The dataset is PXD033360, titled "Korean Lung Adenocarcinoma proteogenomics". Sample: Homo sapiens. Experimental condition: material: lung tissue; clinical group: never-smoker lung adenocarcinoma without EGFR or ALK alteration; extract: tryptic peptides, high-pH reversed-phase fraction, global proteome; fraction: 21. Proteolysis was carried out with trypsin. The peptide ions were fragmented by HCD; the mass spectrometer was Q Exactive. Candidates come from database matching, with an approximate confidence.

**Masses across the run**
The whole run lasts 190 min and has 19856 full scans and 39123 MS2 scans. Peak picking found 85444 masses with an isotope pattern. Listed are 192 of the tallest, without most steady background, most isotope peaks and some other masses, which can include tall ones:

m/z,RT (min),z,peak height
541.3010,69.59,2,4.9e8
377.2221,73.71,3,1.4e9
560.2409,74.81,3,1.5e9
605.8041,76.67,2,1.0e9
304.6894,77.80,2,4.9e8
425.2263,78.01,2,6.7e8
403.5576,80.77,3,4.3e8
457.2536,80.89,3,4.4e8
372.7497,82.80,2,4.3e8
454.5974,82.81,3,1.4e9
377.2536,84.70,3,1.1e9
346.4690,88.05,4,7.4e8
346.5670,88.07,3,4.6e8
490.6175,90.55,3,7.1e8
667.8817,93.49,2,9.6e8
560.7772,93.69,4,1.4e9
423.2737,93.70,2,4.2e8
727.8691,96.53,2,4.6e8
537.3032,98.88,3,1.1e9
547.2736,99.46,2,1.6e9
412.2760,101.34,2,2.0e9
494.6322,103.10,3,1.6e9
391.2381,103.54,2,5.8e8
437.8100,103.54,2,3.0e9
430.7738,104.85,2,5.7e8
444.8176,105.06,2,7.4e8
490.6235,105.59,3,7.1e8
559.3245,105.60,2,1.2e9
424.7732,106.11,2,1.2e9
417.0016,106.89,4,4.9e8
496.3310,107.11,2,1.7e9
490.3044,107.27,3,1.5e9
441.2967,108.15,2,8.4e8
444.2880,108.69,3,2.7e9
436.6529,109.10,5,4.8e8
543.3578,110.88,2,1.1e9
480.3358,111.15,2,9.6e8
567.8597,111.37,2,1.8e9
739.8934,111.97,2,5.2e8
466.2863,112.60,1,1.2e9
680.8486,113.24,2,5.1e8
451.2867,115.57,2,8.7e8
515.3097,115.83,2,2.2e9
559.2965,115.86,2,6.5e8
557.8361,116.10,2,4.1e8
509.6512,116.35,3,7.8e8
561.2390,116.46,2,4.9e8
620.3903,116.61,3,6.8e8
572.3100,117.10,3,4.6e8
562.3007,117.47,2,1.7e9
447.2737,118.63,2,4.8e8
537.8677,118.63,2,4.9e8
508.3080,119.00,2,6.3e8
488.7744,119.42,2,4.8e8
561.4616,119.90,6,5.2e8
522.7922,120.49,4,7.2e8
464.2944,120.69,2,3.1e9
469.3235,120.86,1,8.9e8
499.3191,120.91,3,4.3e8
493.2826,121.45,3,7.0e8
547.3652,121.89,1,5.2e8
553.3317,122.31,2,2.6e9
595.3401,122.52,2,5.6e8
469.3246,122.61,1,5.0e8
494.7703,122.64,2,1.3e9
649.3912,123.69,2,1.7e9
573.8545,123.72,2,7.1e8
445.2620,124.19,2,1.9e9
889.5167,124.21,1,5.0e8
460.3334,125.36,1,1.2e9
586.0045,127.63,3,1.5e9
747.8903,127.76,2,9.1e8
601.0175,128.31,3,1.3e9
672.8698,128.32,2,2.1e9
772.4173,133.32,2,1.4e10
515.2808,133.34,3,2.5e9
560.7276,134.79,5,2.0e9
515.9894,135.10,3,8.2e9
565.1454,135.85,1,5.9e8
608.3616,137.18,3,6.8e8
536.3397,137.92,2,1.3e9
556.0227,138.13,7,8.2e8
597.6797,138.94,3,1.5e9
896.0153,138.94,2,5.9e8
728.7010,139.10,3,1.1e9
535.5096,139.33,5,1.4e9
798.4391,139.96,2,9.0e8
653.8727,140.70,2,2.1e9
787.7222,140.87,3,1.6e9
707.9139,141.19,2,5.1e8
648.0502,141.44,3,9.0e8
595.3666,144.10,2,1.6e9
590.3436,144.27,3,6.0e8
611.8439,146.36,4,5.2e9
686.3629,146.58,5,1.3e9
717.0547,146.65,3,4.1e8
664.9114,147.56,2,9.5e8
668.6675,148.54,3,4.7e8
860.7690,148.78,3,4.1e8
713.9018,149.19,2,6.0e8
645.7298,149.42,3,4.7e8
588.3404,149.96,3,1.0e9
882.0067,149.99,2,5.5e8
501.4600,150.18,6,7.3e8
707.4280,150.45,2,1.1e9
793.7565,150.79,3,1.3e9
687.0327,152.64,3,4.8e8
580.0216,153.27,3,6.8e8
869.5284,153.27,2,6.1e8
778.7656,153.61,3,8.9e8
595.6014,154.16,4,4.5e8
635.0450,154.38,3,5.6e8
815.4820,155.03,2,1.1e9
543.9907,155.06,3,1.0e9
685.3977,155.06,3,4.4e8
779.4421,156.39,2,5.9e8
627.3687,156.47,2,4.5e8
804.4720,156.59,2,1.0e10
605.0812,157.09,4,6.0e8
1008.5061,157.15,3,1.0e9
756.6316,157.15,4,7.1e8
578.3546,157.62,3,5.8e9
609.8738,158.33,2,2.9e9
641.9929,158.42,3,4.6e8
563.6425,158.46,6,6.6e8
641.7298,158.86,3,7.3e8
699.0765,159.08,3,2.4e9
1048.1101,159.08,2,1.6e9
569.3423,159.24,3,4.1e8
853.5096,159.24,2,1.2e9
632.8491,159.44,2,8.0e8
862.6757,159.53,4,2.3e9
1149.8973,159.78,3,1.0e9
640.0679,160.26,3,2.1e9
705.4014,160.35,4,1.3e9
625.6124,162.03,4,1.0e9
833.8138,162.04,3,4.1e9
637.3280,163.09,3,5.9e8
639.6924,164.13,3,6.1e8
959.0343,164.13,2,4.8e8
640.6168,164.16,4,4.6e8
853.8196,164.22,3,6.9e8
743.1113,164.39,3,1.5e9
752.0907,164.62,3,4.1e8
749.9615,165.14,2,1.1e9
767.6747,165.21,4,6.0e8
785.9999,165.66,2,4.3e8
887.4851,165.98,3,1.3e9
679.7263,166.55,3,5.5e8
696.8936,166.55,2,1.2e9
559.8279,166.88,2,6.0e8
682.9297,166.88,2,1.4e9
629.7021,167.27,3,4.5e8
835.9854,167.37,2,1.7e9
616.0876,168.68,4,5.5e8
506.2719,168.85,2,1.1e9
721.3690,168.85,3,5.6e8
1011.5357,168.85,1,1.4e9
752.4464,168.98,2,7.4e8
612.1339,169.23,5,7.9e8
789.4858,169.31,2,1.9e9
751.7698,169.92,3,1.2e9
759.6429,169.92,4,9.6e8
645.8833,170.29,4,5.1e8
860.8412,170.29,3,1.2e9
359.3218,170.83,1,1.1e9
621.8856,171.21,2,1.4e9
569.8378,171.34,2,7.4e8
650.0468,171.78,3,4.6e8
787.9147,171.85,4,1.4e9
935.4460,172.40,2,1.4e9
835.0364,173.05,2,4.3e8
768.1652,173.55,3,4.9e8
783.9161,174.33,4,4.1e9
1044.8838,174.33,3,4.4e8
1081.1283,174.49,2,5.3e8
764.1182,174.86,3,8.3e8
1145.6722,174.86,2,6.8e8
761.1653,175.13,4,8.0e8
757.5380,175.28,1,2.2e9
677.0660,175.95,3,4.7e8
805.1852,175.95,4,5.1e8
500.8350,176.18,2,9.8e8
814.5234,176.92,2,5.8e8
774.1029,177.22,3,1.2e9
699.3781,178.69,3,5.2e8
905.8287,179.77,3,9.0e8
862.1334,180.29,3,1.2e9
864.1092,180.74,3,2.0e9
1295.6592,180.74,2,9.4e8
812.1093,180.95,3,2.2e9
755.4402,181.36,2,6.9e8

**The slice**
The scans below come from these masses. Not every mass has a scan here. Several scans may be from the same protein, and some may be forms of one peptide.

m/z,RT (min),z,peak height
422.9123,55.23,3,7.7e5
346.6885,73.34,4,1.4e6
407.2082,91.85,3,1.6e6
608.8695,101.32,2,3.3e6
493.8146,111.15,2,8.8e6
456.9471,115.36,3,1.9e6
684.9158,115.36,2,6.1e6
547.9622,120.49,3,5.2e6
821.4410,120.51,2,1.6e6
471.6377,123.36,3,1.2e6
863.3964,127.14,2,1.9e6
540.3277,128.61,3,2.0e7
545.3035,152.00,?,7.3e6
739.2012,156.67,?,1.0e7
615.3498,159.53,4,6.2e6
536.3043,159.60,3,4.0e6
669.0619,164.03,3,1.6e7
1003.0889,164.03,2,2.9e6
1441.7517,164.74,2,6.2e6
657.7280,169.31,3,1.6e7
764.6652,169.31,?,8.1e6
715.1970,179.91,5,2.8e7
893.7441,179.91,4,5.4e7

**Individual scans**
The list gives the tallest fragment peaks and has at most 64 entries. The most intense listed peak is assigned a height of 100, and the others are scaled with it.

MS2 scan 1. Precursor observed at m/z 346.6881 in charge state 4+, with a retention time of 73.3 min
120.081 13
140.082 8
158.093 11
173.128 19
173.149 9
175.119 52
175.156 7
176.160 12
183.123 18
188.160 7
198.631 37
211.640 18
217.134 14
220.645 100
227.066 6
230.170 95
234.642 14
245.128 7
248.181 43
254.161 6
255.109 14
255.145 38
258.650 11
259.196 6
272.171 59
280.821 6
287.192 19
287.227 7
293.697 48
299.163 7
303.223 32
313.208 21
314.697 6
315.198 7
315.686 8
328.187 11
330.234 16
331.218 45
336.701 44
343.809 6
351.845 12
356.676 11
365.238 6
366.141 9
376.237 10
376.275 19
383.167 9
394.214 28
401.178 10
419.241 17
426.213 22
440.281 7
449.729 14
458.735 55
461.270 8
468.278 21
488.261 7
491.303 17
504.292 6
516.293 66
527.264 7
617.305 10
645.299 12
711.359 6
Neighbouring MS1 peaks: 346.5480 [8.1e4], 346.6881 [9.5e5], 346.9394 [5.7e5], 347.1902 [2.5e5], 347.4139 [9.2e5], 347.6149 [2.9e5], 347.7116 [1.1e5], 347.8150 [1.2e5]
First choice: (+229.16)-THEDRPFPR
Assignment confidence: firm
Runners-up: n/a
Source protein: Kinesin-like protein KIF1B (KIF1B, O60333)
What each peak is:
ion	m/z
Imm-F	120.081
y(1)-NH3	158.093
y(1)	175.119
PF-CO internal	217.134
tag ion	230.170
b(2)(2+)	234.642
PF internal	245.128
y(2)-H2O	254.161
y(2)-NH3	255.145
y(4)(2+)	258.650
y(2)	272.171
b(3)(2+)	299.163
a(1)	303.223
y(5)-NH3(2+)	328.187
b(1)	331.218
y(5)(2+)	336.701
y(8)(3+)	351.845
b(4)(2+)	356.676
EDR-H2O internal	383.167
y(6)(2+)	394.214
EDR internal	401.178
y(3)	419.241
b(5)-NH3(2+)	426.213
a(2)	440.281
y(7)-H2O(2+)	449.729
y(7)(2+)	458.735
b(2)	468.278
y(4)	516.293
y(8)(2+)	527.264

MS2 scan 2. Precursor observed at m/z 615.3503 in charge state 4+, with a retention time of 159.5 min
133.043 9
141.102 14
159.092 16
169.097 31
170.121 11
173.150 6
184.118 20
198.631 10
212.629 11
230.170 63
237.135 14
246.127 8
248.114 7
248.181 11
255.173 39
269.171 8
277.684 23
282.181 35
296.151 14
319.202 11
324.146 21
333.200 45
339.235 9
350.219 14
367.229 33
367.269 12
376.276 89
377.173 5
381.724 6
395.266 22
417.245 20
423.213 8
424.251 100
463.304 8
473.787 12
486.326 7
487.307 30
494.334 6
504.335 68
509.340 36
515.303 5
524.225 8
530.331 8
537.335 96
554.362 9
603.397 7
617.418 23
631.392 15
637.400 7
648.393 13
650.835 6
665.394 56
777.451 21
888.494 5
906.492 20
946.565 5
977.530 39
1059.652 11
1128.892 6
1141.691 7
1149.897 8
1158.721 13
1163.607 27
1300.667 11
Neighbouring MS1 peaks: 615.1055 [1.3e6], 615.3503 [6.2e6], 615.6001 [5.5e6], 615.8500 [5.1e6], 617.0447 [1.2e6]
First choice: (+229.16)-HGLQPALLVHWAEC(+57.02)LQK(+229.16)
Assignment confidence: firm
Runners-up: n/a
Source protein: E3 SUMO-protein ligase RanBP2 (RANBP2, P49792)
What each peak is:
ion	m/z
Imm-C(cam)	133.043
PA-CO internal	141.102
Imm-W	159.092
PA internal	169.097
b(1)(2+)	184.118
b(2)(2+)	212.629
tag ion	230.170
VH internal	237.135
b(3)(2+)	269.171
PAL internal	282.181
HW-CO internal	296.151
HW internal	324.146
b(4)(2+)	333.200
a(1)	339.235
LVH internal	350.219
b(1)	367.229
y(1)	376.276
b(5)(2+)	381.724
PALL internal	395.266
b(6)(2+)	417.245
VHW internal	423.213
b(2)	424.251
LLVH internal	463.304
b(7)(2+)	473.787
y(2)-H2O	486.326
y(2)-NH3	487.307
PALLV internal	494.334
y(2)	504.335
a(3)	509.340
HWAE internal	524.225
b(8)(2+)	530.331
b(3)	537.335
y(3)	617.418
PALLVH internal	631.392
a(4)	637.400
b(10)(2+)	648.393
y(8)(2+)	650.835
b(4)	665.394
y(4)	777.451
y(5)	906.492
b(7)	946.565
y(6)	977.530
b(8)	1059.652
b(9)-NH3	1141.691
b(9)	1158.721
y(7)	1163.607
y(8)	1300.667

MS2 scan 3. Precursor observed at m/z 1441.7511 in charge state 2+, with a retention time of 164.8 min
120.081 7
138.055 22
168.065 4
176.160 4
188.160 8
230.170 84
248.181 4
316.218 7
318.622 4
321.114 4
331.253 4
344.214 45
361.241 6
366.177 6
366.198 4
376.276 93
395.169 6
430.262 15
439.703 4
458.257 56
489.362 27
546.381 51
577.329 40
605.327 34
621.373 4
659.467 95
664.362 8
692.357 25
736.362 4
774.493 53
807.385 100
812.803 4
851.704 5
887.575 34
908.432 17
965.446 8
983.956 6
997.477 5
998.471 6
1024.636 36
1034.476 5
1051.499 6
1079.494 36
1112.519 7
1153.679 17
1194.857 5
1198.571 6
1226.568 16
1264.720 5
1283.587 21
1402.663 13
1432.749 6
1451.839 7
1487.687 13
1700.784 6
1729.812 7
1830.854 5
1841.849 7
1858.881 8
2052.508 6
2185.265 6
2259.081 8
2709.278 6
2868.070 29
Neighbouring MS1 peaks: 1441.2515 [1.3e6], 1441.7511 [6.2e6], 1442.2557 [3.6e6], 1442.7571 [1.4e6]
First choice: (+229.16)-NNFSDTGNFGFGIQEHIDLGIK(+229.16) isolated at M+1
Assignment confidence: firm
Runners-up: n/a
Source protein: Large ribosomal subunit protein uL5 (RPL11, P62913)
What each peak is:
ion	m/z
Imm-F	120.081
tag ion	230.170
a(1)	316.218
b(1)	344.214
HID internal	366.177
y(1)	376.276
QEH internal	395.169
a(2)	430.262
b(2)	458.257
y(2)	489.362
y(3)	546.381
a(3)	577.329
b(3)	605.327
y(4)	659.467
a(4)	664.362
b(4)	692.357
y(5)	774.493
b(5)	807.385
y(6)	887.575
b(6)	908.432
b(7)	965.446
y(7)	1024.636
a(8)	1051.499
b(8)	1079.494
y(8)	1153.679
a(9)	1198.571
b(9)	1226.568
y(9)-NH3	1264.720
b(10)	1283.587
p-NH3(2+)	1432.749
y(11)	1451.839
b(12)	1487.687

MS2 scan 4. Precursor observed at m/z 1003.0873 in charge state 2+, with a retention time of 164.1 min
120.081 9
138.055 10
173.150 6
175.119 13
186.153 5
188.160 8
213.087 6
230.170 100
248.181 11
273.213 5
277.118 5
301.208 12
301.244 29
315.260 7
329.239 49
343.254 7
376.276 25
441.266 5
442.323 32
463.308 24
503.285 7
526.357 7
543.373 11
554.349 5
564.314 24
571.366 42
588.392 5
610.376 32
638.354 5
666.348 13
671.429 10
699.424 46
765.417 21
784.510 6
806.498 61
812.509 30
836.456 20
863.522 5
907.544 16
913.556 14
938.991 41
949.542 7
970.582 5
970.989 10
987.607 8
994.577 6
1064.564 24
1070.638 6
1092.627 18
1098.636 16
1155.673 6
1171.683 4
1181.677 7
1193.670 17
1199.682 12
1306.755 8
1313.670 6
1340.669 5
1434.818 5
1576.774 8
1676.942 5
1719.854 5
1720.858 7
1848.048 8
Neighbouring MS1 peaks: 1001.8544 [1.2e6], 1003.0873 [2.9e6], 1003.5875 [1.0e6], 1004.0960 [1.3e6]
First choice: (+229.16)-VLEQLTGQTPVFSK(+229.16)
Assignment confidence: firm
Runners-up: n/a
Source protein: Large ribosomal subunit protein uL5 (RPL11, P62913)
What each peak is:
ion	m/z
Imm-F	120.081
tag ion	230.170
a(1)	301.244
b(1)	329.239
y(1)	376.276
b(2)	442.323
y(2)	463.308
a(3)	543.373
b(3)	571.366
y(3)	610.376
a(4)	671.429
b(4)	699.424
a(5)	784.510
y(5)	806.498
b(5)	812.509
y(6)	907.544
b(6)	913.556
b(7)	970.582
p-NH3(2+)	994.577
a(8)	1070.638
y(8)	1092.627
b(8)	1098.636
a(9)	1171.683
b(9)-H2O	1181.677
y(9)	1193.670
b(9)	1199.682
y(10)	1306.755
y(11)	1434.818
y(13)	1676.942

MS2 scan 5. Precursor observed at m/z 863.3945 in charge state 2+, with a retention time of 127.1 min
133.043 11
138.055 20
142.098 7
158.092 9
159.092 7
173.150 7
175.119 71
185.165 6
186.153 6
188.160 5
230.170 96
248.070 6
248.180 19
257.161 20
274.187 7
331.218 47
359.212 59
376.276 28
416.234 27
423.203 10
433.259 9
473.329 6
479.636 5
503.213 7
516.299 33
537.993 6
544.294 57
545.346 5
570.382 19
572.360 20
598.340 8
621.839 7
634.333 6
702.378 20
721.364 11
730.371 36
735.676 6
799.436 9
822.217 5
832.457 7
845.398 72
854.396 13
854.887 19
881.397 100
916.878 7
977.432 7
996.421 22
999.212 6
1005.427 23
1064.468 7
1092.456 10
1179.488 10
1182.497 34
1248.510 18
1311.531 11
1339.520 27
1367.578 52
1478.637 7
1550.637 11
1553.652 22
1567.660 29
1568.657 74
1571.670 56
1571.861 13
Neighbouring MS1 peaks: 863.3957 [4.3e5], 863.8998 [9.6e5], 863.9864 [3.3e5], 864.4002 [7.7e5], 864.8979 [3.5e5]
First choice: (+229.16)-EGQWDC(+57.02)SSC(+57.02)LVR
Assignment confidence: firm
Runners-up: n/a
Source protein: E3 SUMO-protein ligase RanBP2 (RANBP2, P49792)
What each peak is:
ion	m/z
Imm-C(cam)	133.043
y(1)-NH3	158.092
Imm-W	159.092
y(1)	175.119
tag ion	230.170
C(+57.02)S internal	248.070
y(2)-NH3	257.161
y(2)	274.187
a(1)	331.218
b(1)	359.212
b(2)	416.234
a(3)	516.299
b(3)	544.294
y(5)	634.333
a(4)	702.378
y(6)	721.364
b(4)	730.371
b(5)	845.398
p-H2O(2+)	854.396
p-NH3(2+)	854.887
y(7)	881.397
a(6)	977.432
y(8)	996.421
b(6)	1005.427
a(7)	1064.468
b(7)	1092.456
b(8)	1179.488
y(9)	1182.497
a(9)	1311.531
b(9)	1339.520
y(11)	1367.578

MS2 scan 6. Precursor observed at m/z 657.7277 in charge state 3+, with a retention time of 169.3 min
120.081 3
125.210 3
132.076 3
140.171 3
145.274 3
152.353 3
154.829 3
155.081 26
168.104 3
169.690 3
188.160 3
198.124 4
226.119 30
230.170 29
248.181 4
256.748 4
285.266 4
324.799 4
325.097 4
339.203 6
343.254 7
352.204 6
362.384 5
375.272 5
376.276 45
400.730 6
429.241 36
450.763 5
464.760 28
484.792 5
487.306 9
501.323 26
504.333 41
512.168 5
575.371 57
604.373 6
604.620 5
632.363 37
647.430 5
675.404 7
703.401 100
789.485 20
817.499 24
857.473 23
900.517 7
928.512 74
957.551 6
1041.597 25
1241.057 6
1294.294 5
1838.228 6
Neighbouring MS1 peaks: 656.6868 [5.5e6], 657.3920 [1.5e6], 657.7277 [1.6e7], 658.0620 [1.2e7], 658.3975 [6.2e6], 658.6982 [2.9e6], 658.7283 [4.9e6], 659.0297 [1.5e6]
First choice: (+229.16)-IASMAPGALLLEAQK(+229.16)
Assignment confidence: firm
Runners-up: n/a
Source protein: Vacuolar protein sorting-associated protein 16 homolog (VPS16, Q9H269)
What each peak is:
ion	m/z
PG internal	155.081
APG internal	226.119
tag ion	230.170
PGAL internal	339.203
b(1)	343.254
y(1)	376.276
y(2)-NH3	487.306
b(3)	501.323
y(2)	504.333
y(3)	575.371
a(4)	604.373
b(4)	632.363
a(5)	675.404
b(5)	703.401
y(5)	817.499
b(7)	857.473
a(8)	900.517
b(8)	928.512
b(9)	1041.597

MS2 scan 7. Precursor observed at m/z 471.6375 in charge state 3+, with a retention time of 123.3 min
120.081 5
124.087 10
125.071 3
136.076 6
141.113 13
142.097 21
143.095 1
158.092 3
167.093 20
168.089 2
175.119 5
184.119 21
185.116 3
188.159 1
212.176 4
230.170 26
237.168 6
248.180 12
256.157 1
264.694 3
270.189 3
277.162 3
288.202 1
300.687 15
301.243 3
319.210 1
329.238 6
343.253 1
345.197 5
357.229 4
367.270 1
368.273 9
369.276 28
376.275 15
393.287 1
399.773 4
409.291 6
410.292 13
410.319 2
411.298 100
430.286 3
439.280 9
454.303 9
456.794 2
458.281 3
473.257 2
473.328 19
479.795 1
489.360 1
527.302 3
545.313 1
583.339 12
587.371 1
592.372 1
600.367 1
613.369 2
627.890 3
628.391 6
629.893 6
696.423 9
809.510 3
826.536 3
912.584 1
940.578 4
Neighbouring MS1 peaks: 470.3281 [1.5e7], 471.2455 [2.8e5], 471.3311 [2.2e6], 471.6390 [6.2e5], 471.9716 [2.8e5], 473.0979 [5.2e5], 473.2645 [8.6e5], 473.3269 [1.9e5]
First choice: (+229.16)-VRDLLNPK(+229.16)
Assignment confidence: firm
Runners-up: n/a
Source protein: Kinesin-like protein KIF1B (KIF1B, O60333) (or a close relative)
What each peak is:
ion	m/z
tag ion	230.170
y(2)(2+)	237.168
b(3)(2+)	300.687
a(1)	301.243
b(1)	329.238
b(4)(2+)	357.229
y(1)	376.275
y(2)	473.328
b(3)-NH3	583.339
y(3)	587.371
b(3)	600.367
b(4)-NH3	696.423
b(5)-NH3	809.510
b(5)	826.536
a(6)	912.584
b(6)	940.578

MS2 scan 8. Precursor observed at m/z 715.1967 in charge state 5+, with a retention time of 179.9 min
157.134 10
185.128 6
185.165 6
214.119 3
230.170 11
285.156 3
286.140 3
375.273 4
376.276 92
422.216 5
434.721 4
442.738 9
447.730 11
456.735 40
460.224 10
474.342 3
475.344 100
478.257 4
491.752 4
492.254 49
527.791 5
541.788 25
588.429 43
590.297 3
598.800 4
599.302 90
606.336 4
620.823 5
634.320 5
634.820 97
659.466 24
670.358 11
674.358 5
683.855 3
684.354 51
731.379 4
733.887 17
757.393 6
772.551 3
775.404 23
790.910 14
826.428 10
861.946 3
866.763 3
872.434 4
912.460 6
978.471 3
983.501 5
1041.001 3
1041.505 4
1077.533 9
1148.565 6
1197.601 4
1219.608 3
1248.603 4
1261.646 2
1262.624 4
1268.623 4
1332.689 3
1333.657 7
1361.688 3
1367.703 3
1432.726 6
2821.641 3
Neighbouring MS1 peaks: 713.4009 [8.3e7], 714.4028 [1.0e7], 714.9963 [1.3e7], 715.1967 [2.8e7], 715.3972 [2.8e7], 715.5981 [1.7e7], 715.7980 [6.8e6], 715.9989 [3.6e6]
First choice: (+229.16)-DDLTTHAVDAVVNAANEDLLHGGGLALALVK(+229.16) isolated at M+1
Assignment confidence: firm
Runners-up: n/a
Source protein: Protein mono-ADP-ribosyltransferase PARP9 (PARP9, Q8IXQ6)
What each peak is:
ion	m/z
LA-CO internal	157.134
LA internal	185.128
VN internal	214.119
tag ion	230.170
VNA internal	285.156
AVD internal	286.140
y(1)	376.276
b(6)-H2O(2+)	447.730
b(6)(2+)	456.735
b(2)	460.224
y(2)	475.344
b(7)(2+)	492.254
b(8)(2+)	541.788
y(3)	588.429
b(9)-H2O(2+)	590.297
b(9)(2+)	599.302
b(10)(2+)	634.820
y(4)	659.466
b(4)	674.358
b(11)(2+)	684.354
b(12)(2+)	733.887
b(5)-H2O	757.393
y(5)	772.551
b(5)	775.404
b(13)(2+)	790.910
b(14)(2+)	826.428
b(15)(2+)	861.946
b(24)(3+)	872.434
b(6)	912.460
b(7)	983.501
b(18)(2+)	1041.001
b(18)(2+) M+1	1041.505
b(9)	1197.601
b(10)	1268.623
b(11)	1367.703

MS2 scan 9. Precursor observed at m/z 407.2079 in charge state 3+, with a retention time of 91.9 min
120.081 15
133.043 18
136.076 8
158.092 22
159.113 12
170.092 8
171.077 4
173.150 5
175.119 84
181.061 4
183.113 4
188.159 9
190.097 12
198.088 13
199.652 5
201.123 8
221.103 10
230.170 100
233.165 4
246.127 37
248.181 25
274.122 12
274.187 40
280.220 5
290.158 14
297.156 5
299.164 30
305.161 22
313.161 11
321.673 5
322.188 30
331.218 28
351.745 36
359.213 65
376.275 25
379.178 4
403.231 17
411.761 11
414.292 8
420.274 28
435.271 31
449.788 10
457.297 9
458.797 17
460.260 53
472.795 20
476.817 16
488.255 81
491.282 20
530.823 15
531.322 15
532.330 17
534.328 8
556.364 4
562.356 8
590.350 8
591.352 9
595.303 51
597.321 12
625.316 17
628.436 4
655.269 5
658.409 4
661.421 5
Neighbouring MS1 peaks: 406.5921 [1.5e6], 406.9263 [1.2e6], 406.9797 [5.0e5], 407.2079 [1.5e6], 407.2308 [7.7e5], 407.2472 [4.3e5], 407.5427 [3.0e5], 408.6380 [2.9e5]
First choice: (+229.16)-EEHC(+57.02)IFR
Assignment confidence: firm
Runners-up: n/a
Source protein: Kinesin-like protein KIF1B (KIF1B, O60333)
What each peak is:
ion	m/z
Imm-F	120.081
Imm-C(cam)	133.043
y(1)-NH3	158.092
y(1)	175.119
tag ion	230.170
C(+57.02)I-CO internal	246.127
C(+57.02)I internal	274.122
y(2)-NH3	305.161
b(3)(2+)	313.161
y(2)	322.188
a(1)	331.218
b(1)	359.213
y(3)	435.271
a(2)	460.260
b(2)	488.255
y(4)	595.303
a(3)	597.321
b(3)	625.316

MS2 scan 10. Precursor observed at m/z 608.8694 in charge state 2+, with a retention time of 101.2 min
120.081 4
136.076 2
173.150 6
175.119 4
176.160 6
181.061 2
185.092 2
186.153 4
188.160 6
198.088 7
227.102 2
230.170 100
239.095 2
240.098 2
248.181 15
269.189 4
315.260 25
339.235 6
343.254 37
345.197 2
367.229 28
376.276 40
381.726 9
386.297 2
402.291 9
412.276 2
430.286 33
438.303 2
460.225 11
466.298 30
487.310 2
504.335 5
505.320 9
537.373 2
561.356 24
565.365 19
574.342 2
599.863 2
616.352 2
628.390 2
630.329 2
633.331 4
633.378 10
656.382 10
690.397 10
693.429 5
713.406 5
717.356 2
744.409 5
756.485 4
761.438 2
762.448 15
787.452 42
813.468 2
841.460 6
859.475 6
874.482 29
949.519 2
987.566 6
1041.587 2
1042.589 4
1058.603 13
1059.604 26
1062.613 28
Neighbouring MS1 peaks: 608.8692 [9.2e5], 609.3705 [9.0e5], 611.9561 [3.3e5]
First choice: (+229.16)-LSPEGQK(+229.16)
Assignment confidence: firm
Runners-up: n/a
Source protein: Tripartite motif-containing protein 5 (TRIM5, Q9C035)
What each peak is:
ion	m/z
tag ion	230.170
a(1)	315.260
b(1)	343.254
y(1)	376.276
a(2)	402.291
b(2)-H2O	412.276
b(2)	430.286
y(2)-NH3	487.310
y(2)	504.335
y(3)	561.356
p-H2O(2+)	599.863
a(4)	628.390
b(4)	656.382
y(4)	690.397
b(5)	713.406
y(5)	787.452
a(6)	813.468
b(6)	841.460
y(6)	874.482

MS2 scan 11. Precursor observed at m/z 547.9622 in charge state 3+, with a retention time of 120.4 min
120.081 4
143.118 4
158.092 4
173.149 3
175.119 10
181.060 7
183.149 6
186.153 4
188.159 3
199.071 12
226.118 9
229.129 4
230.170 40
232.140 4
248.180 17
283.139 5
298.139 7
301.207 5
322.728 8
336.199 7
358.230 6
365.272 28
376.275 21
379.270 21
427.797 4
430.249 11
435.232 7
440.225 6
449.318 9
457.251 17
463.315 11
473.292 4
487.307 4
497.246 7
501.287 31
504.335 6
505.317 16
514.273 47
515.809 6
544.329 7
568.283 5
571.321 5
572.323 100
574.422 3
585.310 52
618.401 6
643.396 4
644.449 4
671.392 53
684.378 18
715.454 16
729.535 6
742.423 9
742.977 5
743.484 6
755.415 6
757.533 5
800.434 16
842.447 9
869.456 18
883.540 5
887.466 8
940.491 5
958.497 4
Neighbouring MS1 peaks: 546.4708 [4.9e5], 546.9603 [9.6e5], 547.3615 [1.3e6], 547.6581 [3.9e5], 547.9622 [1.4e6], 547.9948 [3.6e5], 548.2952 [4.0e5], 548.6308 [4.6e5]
First choice: (+229.16)-AEAAVESAVAGPQGR
Assignment confidence: firm
Runners-up: n/a
Source protein: Sedoheptulokinase (SHPK, Q9UHJ6)
What each peak is:
ion	m/z
y(1)-NH3	158.092
y(1)	175.119
PQ internal	226.118
y(4)(2+)	229.129
tag ion	230.170
y(2)	232.140
GPQ internal	283.139
b(1)	301.207
b(2)	430.249
y(4)-NH3	440.225
y(4)	457.251
a(3)	473.292
y(5)-NH3	497.246
b(3)	501.287
y(5)	514.273
a(4)	544.329
y(6)-NH3	568.283
b(4)	572.323
y(6)	585.310
a(5)	643.396
b(5)	671.392
y(7)	684.378
y(8)	755.415
b(6)	800.434
y(9)	842.447
b(7)-H2O	869.456
b(7)	887.466
b(8)-H2O	940.491
b(8)	958.497

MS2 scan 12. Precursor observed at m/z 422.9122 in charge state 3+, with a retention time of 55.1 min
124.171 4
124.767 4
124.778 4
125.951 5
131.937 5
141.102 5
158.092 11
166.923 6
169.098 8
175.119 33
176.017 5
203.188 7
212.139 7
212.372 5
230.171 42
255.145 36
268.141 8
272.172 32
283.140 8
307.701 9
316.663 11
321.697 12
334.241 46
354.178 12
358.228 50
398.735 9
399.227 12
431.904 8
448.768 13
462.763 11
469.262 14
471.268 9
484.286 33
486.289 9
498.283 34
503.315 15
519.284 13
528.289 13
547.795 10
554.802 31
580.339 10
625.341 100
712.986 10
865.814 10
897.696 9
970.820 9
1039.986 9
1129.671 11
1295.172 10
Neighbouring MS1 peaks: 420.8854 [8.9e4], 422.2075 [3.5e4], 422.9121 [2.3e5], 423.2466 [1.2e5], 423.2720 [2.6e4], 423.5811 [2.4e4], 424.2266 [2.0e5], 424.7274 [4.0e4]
First choice: (+229.16)-GARQPQQPR
Assignment confidence: good
Runners-up: n/a
Source protein: Protein SCAI (SCAI, Q8N9R8)
What each peak is:
ion	m/z
y(1)-NH3	158.092
y(1)	175.119
tag ion	230.171
y(2)-NH3	255.145
y(2)	272.172
b(4)(2+)	321.697
QPQ internal	354.178
b(2)	358.228
b(7)(2+)	498.283
y(4)	528.289
y(5)	625.341

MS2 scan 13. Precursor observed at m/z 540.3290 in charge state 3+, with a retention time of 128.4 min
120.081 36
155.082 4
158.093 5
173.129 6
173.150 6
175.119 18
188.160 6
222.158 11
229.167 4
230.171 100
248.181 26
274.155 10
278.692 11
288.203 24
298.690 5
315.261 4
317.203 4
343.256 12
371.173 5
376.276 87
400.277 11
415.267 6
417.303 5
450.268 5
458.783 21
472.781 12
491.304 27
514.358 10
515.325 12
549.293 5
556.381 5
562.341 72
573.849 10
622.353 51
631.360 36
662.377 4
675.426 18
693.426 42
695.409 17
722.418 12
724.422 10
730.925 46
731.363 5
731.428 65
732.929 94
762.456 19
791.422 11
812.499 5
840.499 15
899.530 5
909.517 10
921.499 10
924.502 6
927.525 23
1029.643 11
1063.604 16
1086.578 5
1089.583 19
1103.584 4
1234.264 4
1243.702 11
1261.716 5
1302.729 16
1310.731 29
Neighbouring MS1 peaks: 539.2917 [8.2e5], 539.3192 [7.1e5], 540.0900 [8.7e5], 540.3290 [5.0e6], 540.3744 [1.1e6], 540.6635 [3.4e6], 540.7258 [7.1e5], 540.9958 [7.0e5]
First choice: (+229.16)-LGRPGFSIADK(+229.16)
Assignment confidence: firm
Runners-up: n/a
Source protein: Large ribosomal subunit protein uL5 (RPL11, P62913)
What each peak is:
ion	m/z
Imm-F	120.081
PG internal	155.082
tag ion	230.171
b(3)(2+)	278.692
a(1)	315.261
b(1)	343.256
y(1)	376.276
b(2)	400.277
b(7)(2+)	472.781
y(2)	491.304
b(3)	556.381
y(3)	562.341
b(10)(2+)	622.353
y(4)	675.426
b(5)-NH3	693.426
y(5)	762.456
b(6)-NH3	840.499
y(6)	909.517
b(7)-NH3	927.525
y(8)	1063.604
b(10)	1243.702

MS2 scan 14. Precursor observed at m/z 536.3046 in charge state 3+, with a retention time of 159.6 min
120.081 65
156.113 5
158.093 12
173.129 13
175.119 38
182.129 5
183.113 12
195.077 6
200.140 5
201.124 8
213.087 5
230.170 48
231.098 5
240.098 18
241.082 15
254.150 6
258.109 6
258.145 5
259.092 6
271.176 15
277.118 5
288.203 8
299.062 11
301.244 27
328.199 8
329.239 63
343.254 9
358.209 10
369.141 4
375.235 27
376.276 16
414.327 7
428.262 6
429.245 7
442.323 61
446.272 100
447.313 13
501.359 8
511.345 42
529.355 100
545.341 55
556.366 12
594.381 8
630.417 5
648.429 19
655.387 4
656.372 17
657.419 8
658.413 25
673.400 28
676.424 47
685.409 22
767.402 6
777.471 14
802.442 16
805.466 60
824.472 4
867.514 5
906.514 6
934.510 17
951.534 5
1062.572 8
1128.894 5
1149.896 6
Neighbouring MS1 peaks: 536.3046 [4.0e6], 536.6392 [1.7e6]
First choice: (+229.16)-VISFEEQVASIR
Assignment confidence: firm
Runners-up: n/a
Source protein: COP9 signalosome complex subunit 4 (COPS4, Q9BT78)
What each peak is:
ion	m/z
Imm-F	120.081
y(1)-NH3	158.093
IS-CO internal	173.129
y(1)	175.119
IS-H2O internal	183.113
IS internal	201.124
tag ion	230.170
EE-CO internal	231.098
EQ-H2O internal	240.098
EE-H2O internal	241.082
EQ internal	258.109
VAS internal	258.145
EE internal	259.092
y(2)-NH3	271.176
FE internal	277.118
y(2)	288.203
a(1)	301.244
y(6)-H2O(2+)	328.199
b(1)	329.239
y(3)-NH3	358.209
y(3)	375.235
a(2)	414.327
y(4)-H2O	428.262
y(4)-NH3	429.245
b(2)	442.323
y(4)	446.272
a(3)	501.359
b(3)-H2O	511.345
b(3)	529.355
y(5)	545.341
a(4)	648.429
y(6)-H2O	655.387
y(6)-NH3	656.372
b(4)-H2O	658.413
y(6)	673.400
b(4)	676.424
a(5)	777.471
y(7)	802.442
b(5)	805.466
a(6)	906.514
b(6)	934.510
b(7)	1062.572

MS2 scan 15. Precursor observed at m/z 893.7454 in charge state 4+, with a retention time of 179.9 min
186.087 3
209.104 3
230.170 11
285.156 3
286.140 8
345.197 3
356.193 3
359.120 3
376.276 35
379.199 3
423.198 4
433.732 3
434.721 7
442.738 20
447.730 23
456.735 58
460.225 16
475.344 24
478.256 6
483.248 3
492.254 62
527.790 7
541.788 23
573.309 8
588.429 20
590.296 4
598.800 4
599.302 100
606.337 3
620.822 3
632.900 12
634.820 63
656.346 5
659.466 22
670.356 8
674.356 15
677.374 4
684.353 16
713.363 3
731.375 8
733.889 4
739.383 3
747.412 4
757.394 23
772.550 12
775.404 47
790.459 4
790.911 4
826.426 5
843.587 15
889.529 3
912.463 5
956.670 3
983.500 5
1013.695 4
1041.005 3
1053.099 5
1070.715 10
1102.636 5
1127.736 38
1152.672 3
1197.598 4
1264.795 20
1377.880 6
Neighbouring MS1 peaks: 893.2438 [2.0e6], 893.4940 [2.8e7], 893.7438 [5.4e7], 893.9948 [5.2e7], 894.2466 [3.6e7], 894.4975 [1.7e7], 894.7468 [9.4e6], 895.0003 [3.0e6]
First choice: (+229.16)-DDLTTHAVDAVVNAANEDLLHGGGLALALVK(+229.16) isolated at M+1
Assignment confidence: firm
Runners-up: n/a
Source protein: Protein mono-ADP-ribosyltransferase PARP9 (PARP9, Q8IXQ6)
What each peak is:
ion	m/z
NA internal	186.087
HA internal	209.104
tag ion	230.170
VNA internal	285.156
AVD internal	286.140
b(1)	345.197
VNAA internal	356.193
NED internal	359.120
y(1)	376.276
HAVD internal	423.198
b(6)-H2O(2+)	447.730
b(6)(2+)	456.735
b(2)	460.225
y(2)	475.344
b(7)-H2O(2+)	483.248
b(7)(2+)	492.254
b(8)(2+)	541.788
b(3)	573.309
y(3)	588.429
b(9)-H2O(2+)	590.296
b(9)(2+)	599.302
y(11)(2+)	632.900
b(10)(2+)	634.820
b(4)-H2O	656.346
y(4)	659.466
b(4)	674.356
b(11)(2+)	684.353
b(12)(2+)	733.889
a(5)	747.412
b(5)-H2O	757.394
y(5)	772.550
b(5)	775.404
b(13)(2+)	790.911
b(14)(2+)	826.426
y(6)	843.587
b(6)	912.463
y(7)	956.670
b(7)	983.500
y(8)	1013.695
b(18)(2+)	1041.005
y(19)(2+)	1053.099
y(9)	1070.715
y(20)(2+)	1102.636
y(10)	1127.736
b(9)	1197.598
y(11)	1264.795
y(12)	1377.880

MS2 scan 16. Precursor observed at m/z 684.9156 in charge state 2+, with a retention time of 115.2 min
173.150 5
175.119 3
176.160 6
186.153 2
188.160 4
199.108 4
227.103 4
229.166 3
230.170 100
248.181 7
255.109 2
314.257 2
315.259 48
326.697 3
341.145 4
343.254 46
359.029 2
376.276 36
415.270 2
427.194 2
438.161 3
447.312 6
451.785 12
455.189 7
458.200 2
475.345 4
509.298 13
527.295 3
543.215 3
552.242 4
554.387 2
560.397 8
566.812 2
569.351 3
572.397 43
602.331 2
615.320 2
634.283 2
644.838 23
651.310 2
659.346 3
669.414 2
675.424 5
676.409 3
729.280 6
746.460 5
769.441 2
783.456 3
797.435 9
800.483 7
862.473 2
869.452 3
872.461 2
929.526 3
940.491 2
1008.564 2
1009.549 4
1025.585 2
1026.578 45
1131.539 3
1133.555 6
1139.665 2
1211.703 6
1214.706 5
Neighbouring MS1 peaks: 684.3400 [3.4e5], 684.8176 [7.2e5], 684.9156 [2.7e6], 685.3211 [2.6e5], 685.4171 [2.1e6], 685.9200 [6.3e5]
First choice: (+229.16)-IPENNPVK(+229.16)
Assignment confidence: firm
Runners-up: n/a
Source protein: Junctional adhesion molecule A (F11R, Q9Y624)
What each peak is:
ion	m/z
PE-CO internal	199.108
PE internal	227.103
tag ion	230.170
a(1)	315.259
PEN internal	341.145
b(1)	343.254
y(1)	376.276
PENN internal	455.189
y(2)	475.345
PENNP internal	552.242
y(3)-H2O	554.387
b(3)	569.351
y(3)	572.397
PENNPV internal	651.310
y(4)-NH3	669.414
p-NH3(2+)	676.409
a(5)	769.441
y(5)-NH3	783.456
b(5)	797.435
y(5)	800.483
y(6)	929.526
y(7)-H2O	1008.564
y(7)-NH3	1009.549
y(7)	1026.578

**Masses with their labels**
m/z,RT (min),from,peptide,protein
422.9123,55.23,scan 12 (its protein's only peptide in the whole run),(+229.16)-GARQPQQPR,SCAI (rests on one peptide)
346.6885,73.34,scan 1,(+229.16)-THEDRPFPR,KIF1B
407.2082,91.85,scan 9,(+229.16)-EEHC(+57.02)IFR,KIF1B
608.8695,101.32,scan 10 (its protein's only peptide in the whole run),(+229.16)-LSPEGQK(+229.16),TRIM5 (rests on one peptide)
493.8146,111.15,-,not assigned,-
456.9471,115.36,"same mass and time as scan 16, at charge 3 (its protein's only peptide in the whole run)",(+229.16)-IPENNPVK(+229.16),F11R (rests on one peptide)
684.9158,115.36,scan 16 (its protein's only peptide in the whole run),(+229.16)-IPENNPVK(+229.16),F11R (rests on one peptide)
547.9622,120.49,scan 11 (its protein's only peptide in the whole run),(+229.16)-AEAAVESAVAGPQGR,SHPK (rests on one peptide)
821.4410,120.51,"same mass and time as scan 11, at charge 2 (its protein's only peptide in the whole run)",(+229.16)-AEAAVESAVAGPQGR,SHPK (rests on one peptide)
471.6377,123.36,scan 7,(+229.16)-VRDLLNPK(+229.16),KIF1B (or a close relative)
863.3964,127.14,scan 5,(+229.16)-EGQWDC(+57.02)SSC(+57.02)LVR,RANBP2
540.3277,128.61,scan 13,(+229.16)-LGRPGFSIADK(+229.16),RPL11
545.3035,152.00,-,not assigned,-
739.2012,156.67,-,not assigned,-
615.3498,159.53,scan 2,(+229.16)-HGLQPALLVHWAEC(+57.02)LQK(+229.16),RANBP2
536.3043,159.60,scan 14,(+229.16)-VISFEEQVASIR,COPS4
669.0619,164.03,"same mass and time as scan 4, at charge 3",(+229.16)-VLEQLTGQTPVFSK(+229.16),RPL11
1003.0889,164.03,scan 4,(+229.16)-VLEQLTGQTPVFSK(+229.16),RPL11
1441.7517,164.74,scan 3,(+229.16)-NNFSDTGNFGFGIQEHIDLGIK(+229.16) isolated at M+1,RPL11
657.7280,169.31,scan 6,(+229.16)-IASMAPGALLLEAQK(+229.16),VPS16
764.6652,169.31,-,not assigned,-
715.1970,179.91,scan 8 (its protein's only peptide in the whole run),(+229.16)-DDLTTHAVDAVVNAANEDLLHGGGLALALVK(+229.16) isolated at M+1,PARP9 (rests on one peptide)
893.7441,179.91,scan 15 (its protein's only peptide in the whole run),(+229.16)-DDLTTHAVDAVVNAANEDLLHGGGLALALVK(+229.16) isolated at M+1,PARP9 (rests on one peptide)

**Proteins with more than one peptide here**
- Scans 1, 7 and 9: 3 peptides of Kinesin-like protein KIF1B (KIF1B, O60333). These scans cover residues 154-161, 578-584 and 814-822 of its 1816 residues. 1 of the peptides could also come from a close relative.
- Scans 2 and 5: 2 peptides of E3 SUMO-protein ligase RanBP2 (RANBP2, P49792). These scans cover residues 568-584 and 1544-1555 of its 3224 residues.
- Scans 3, 4 and 13: 3 peptides of Large ribosomal subunit protein uL5 (RPL11, P62913). These scans cover residues 39-52, 97-118 and 134-144 of its 178 residues.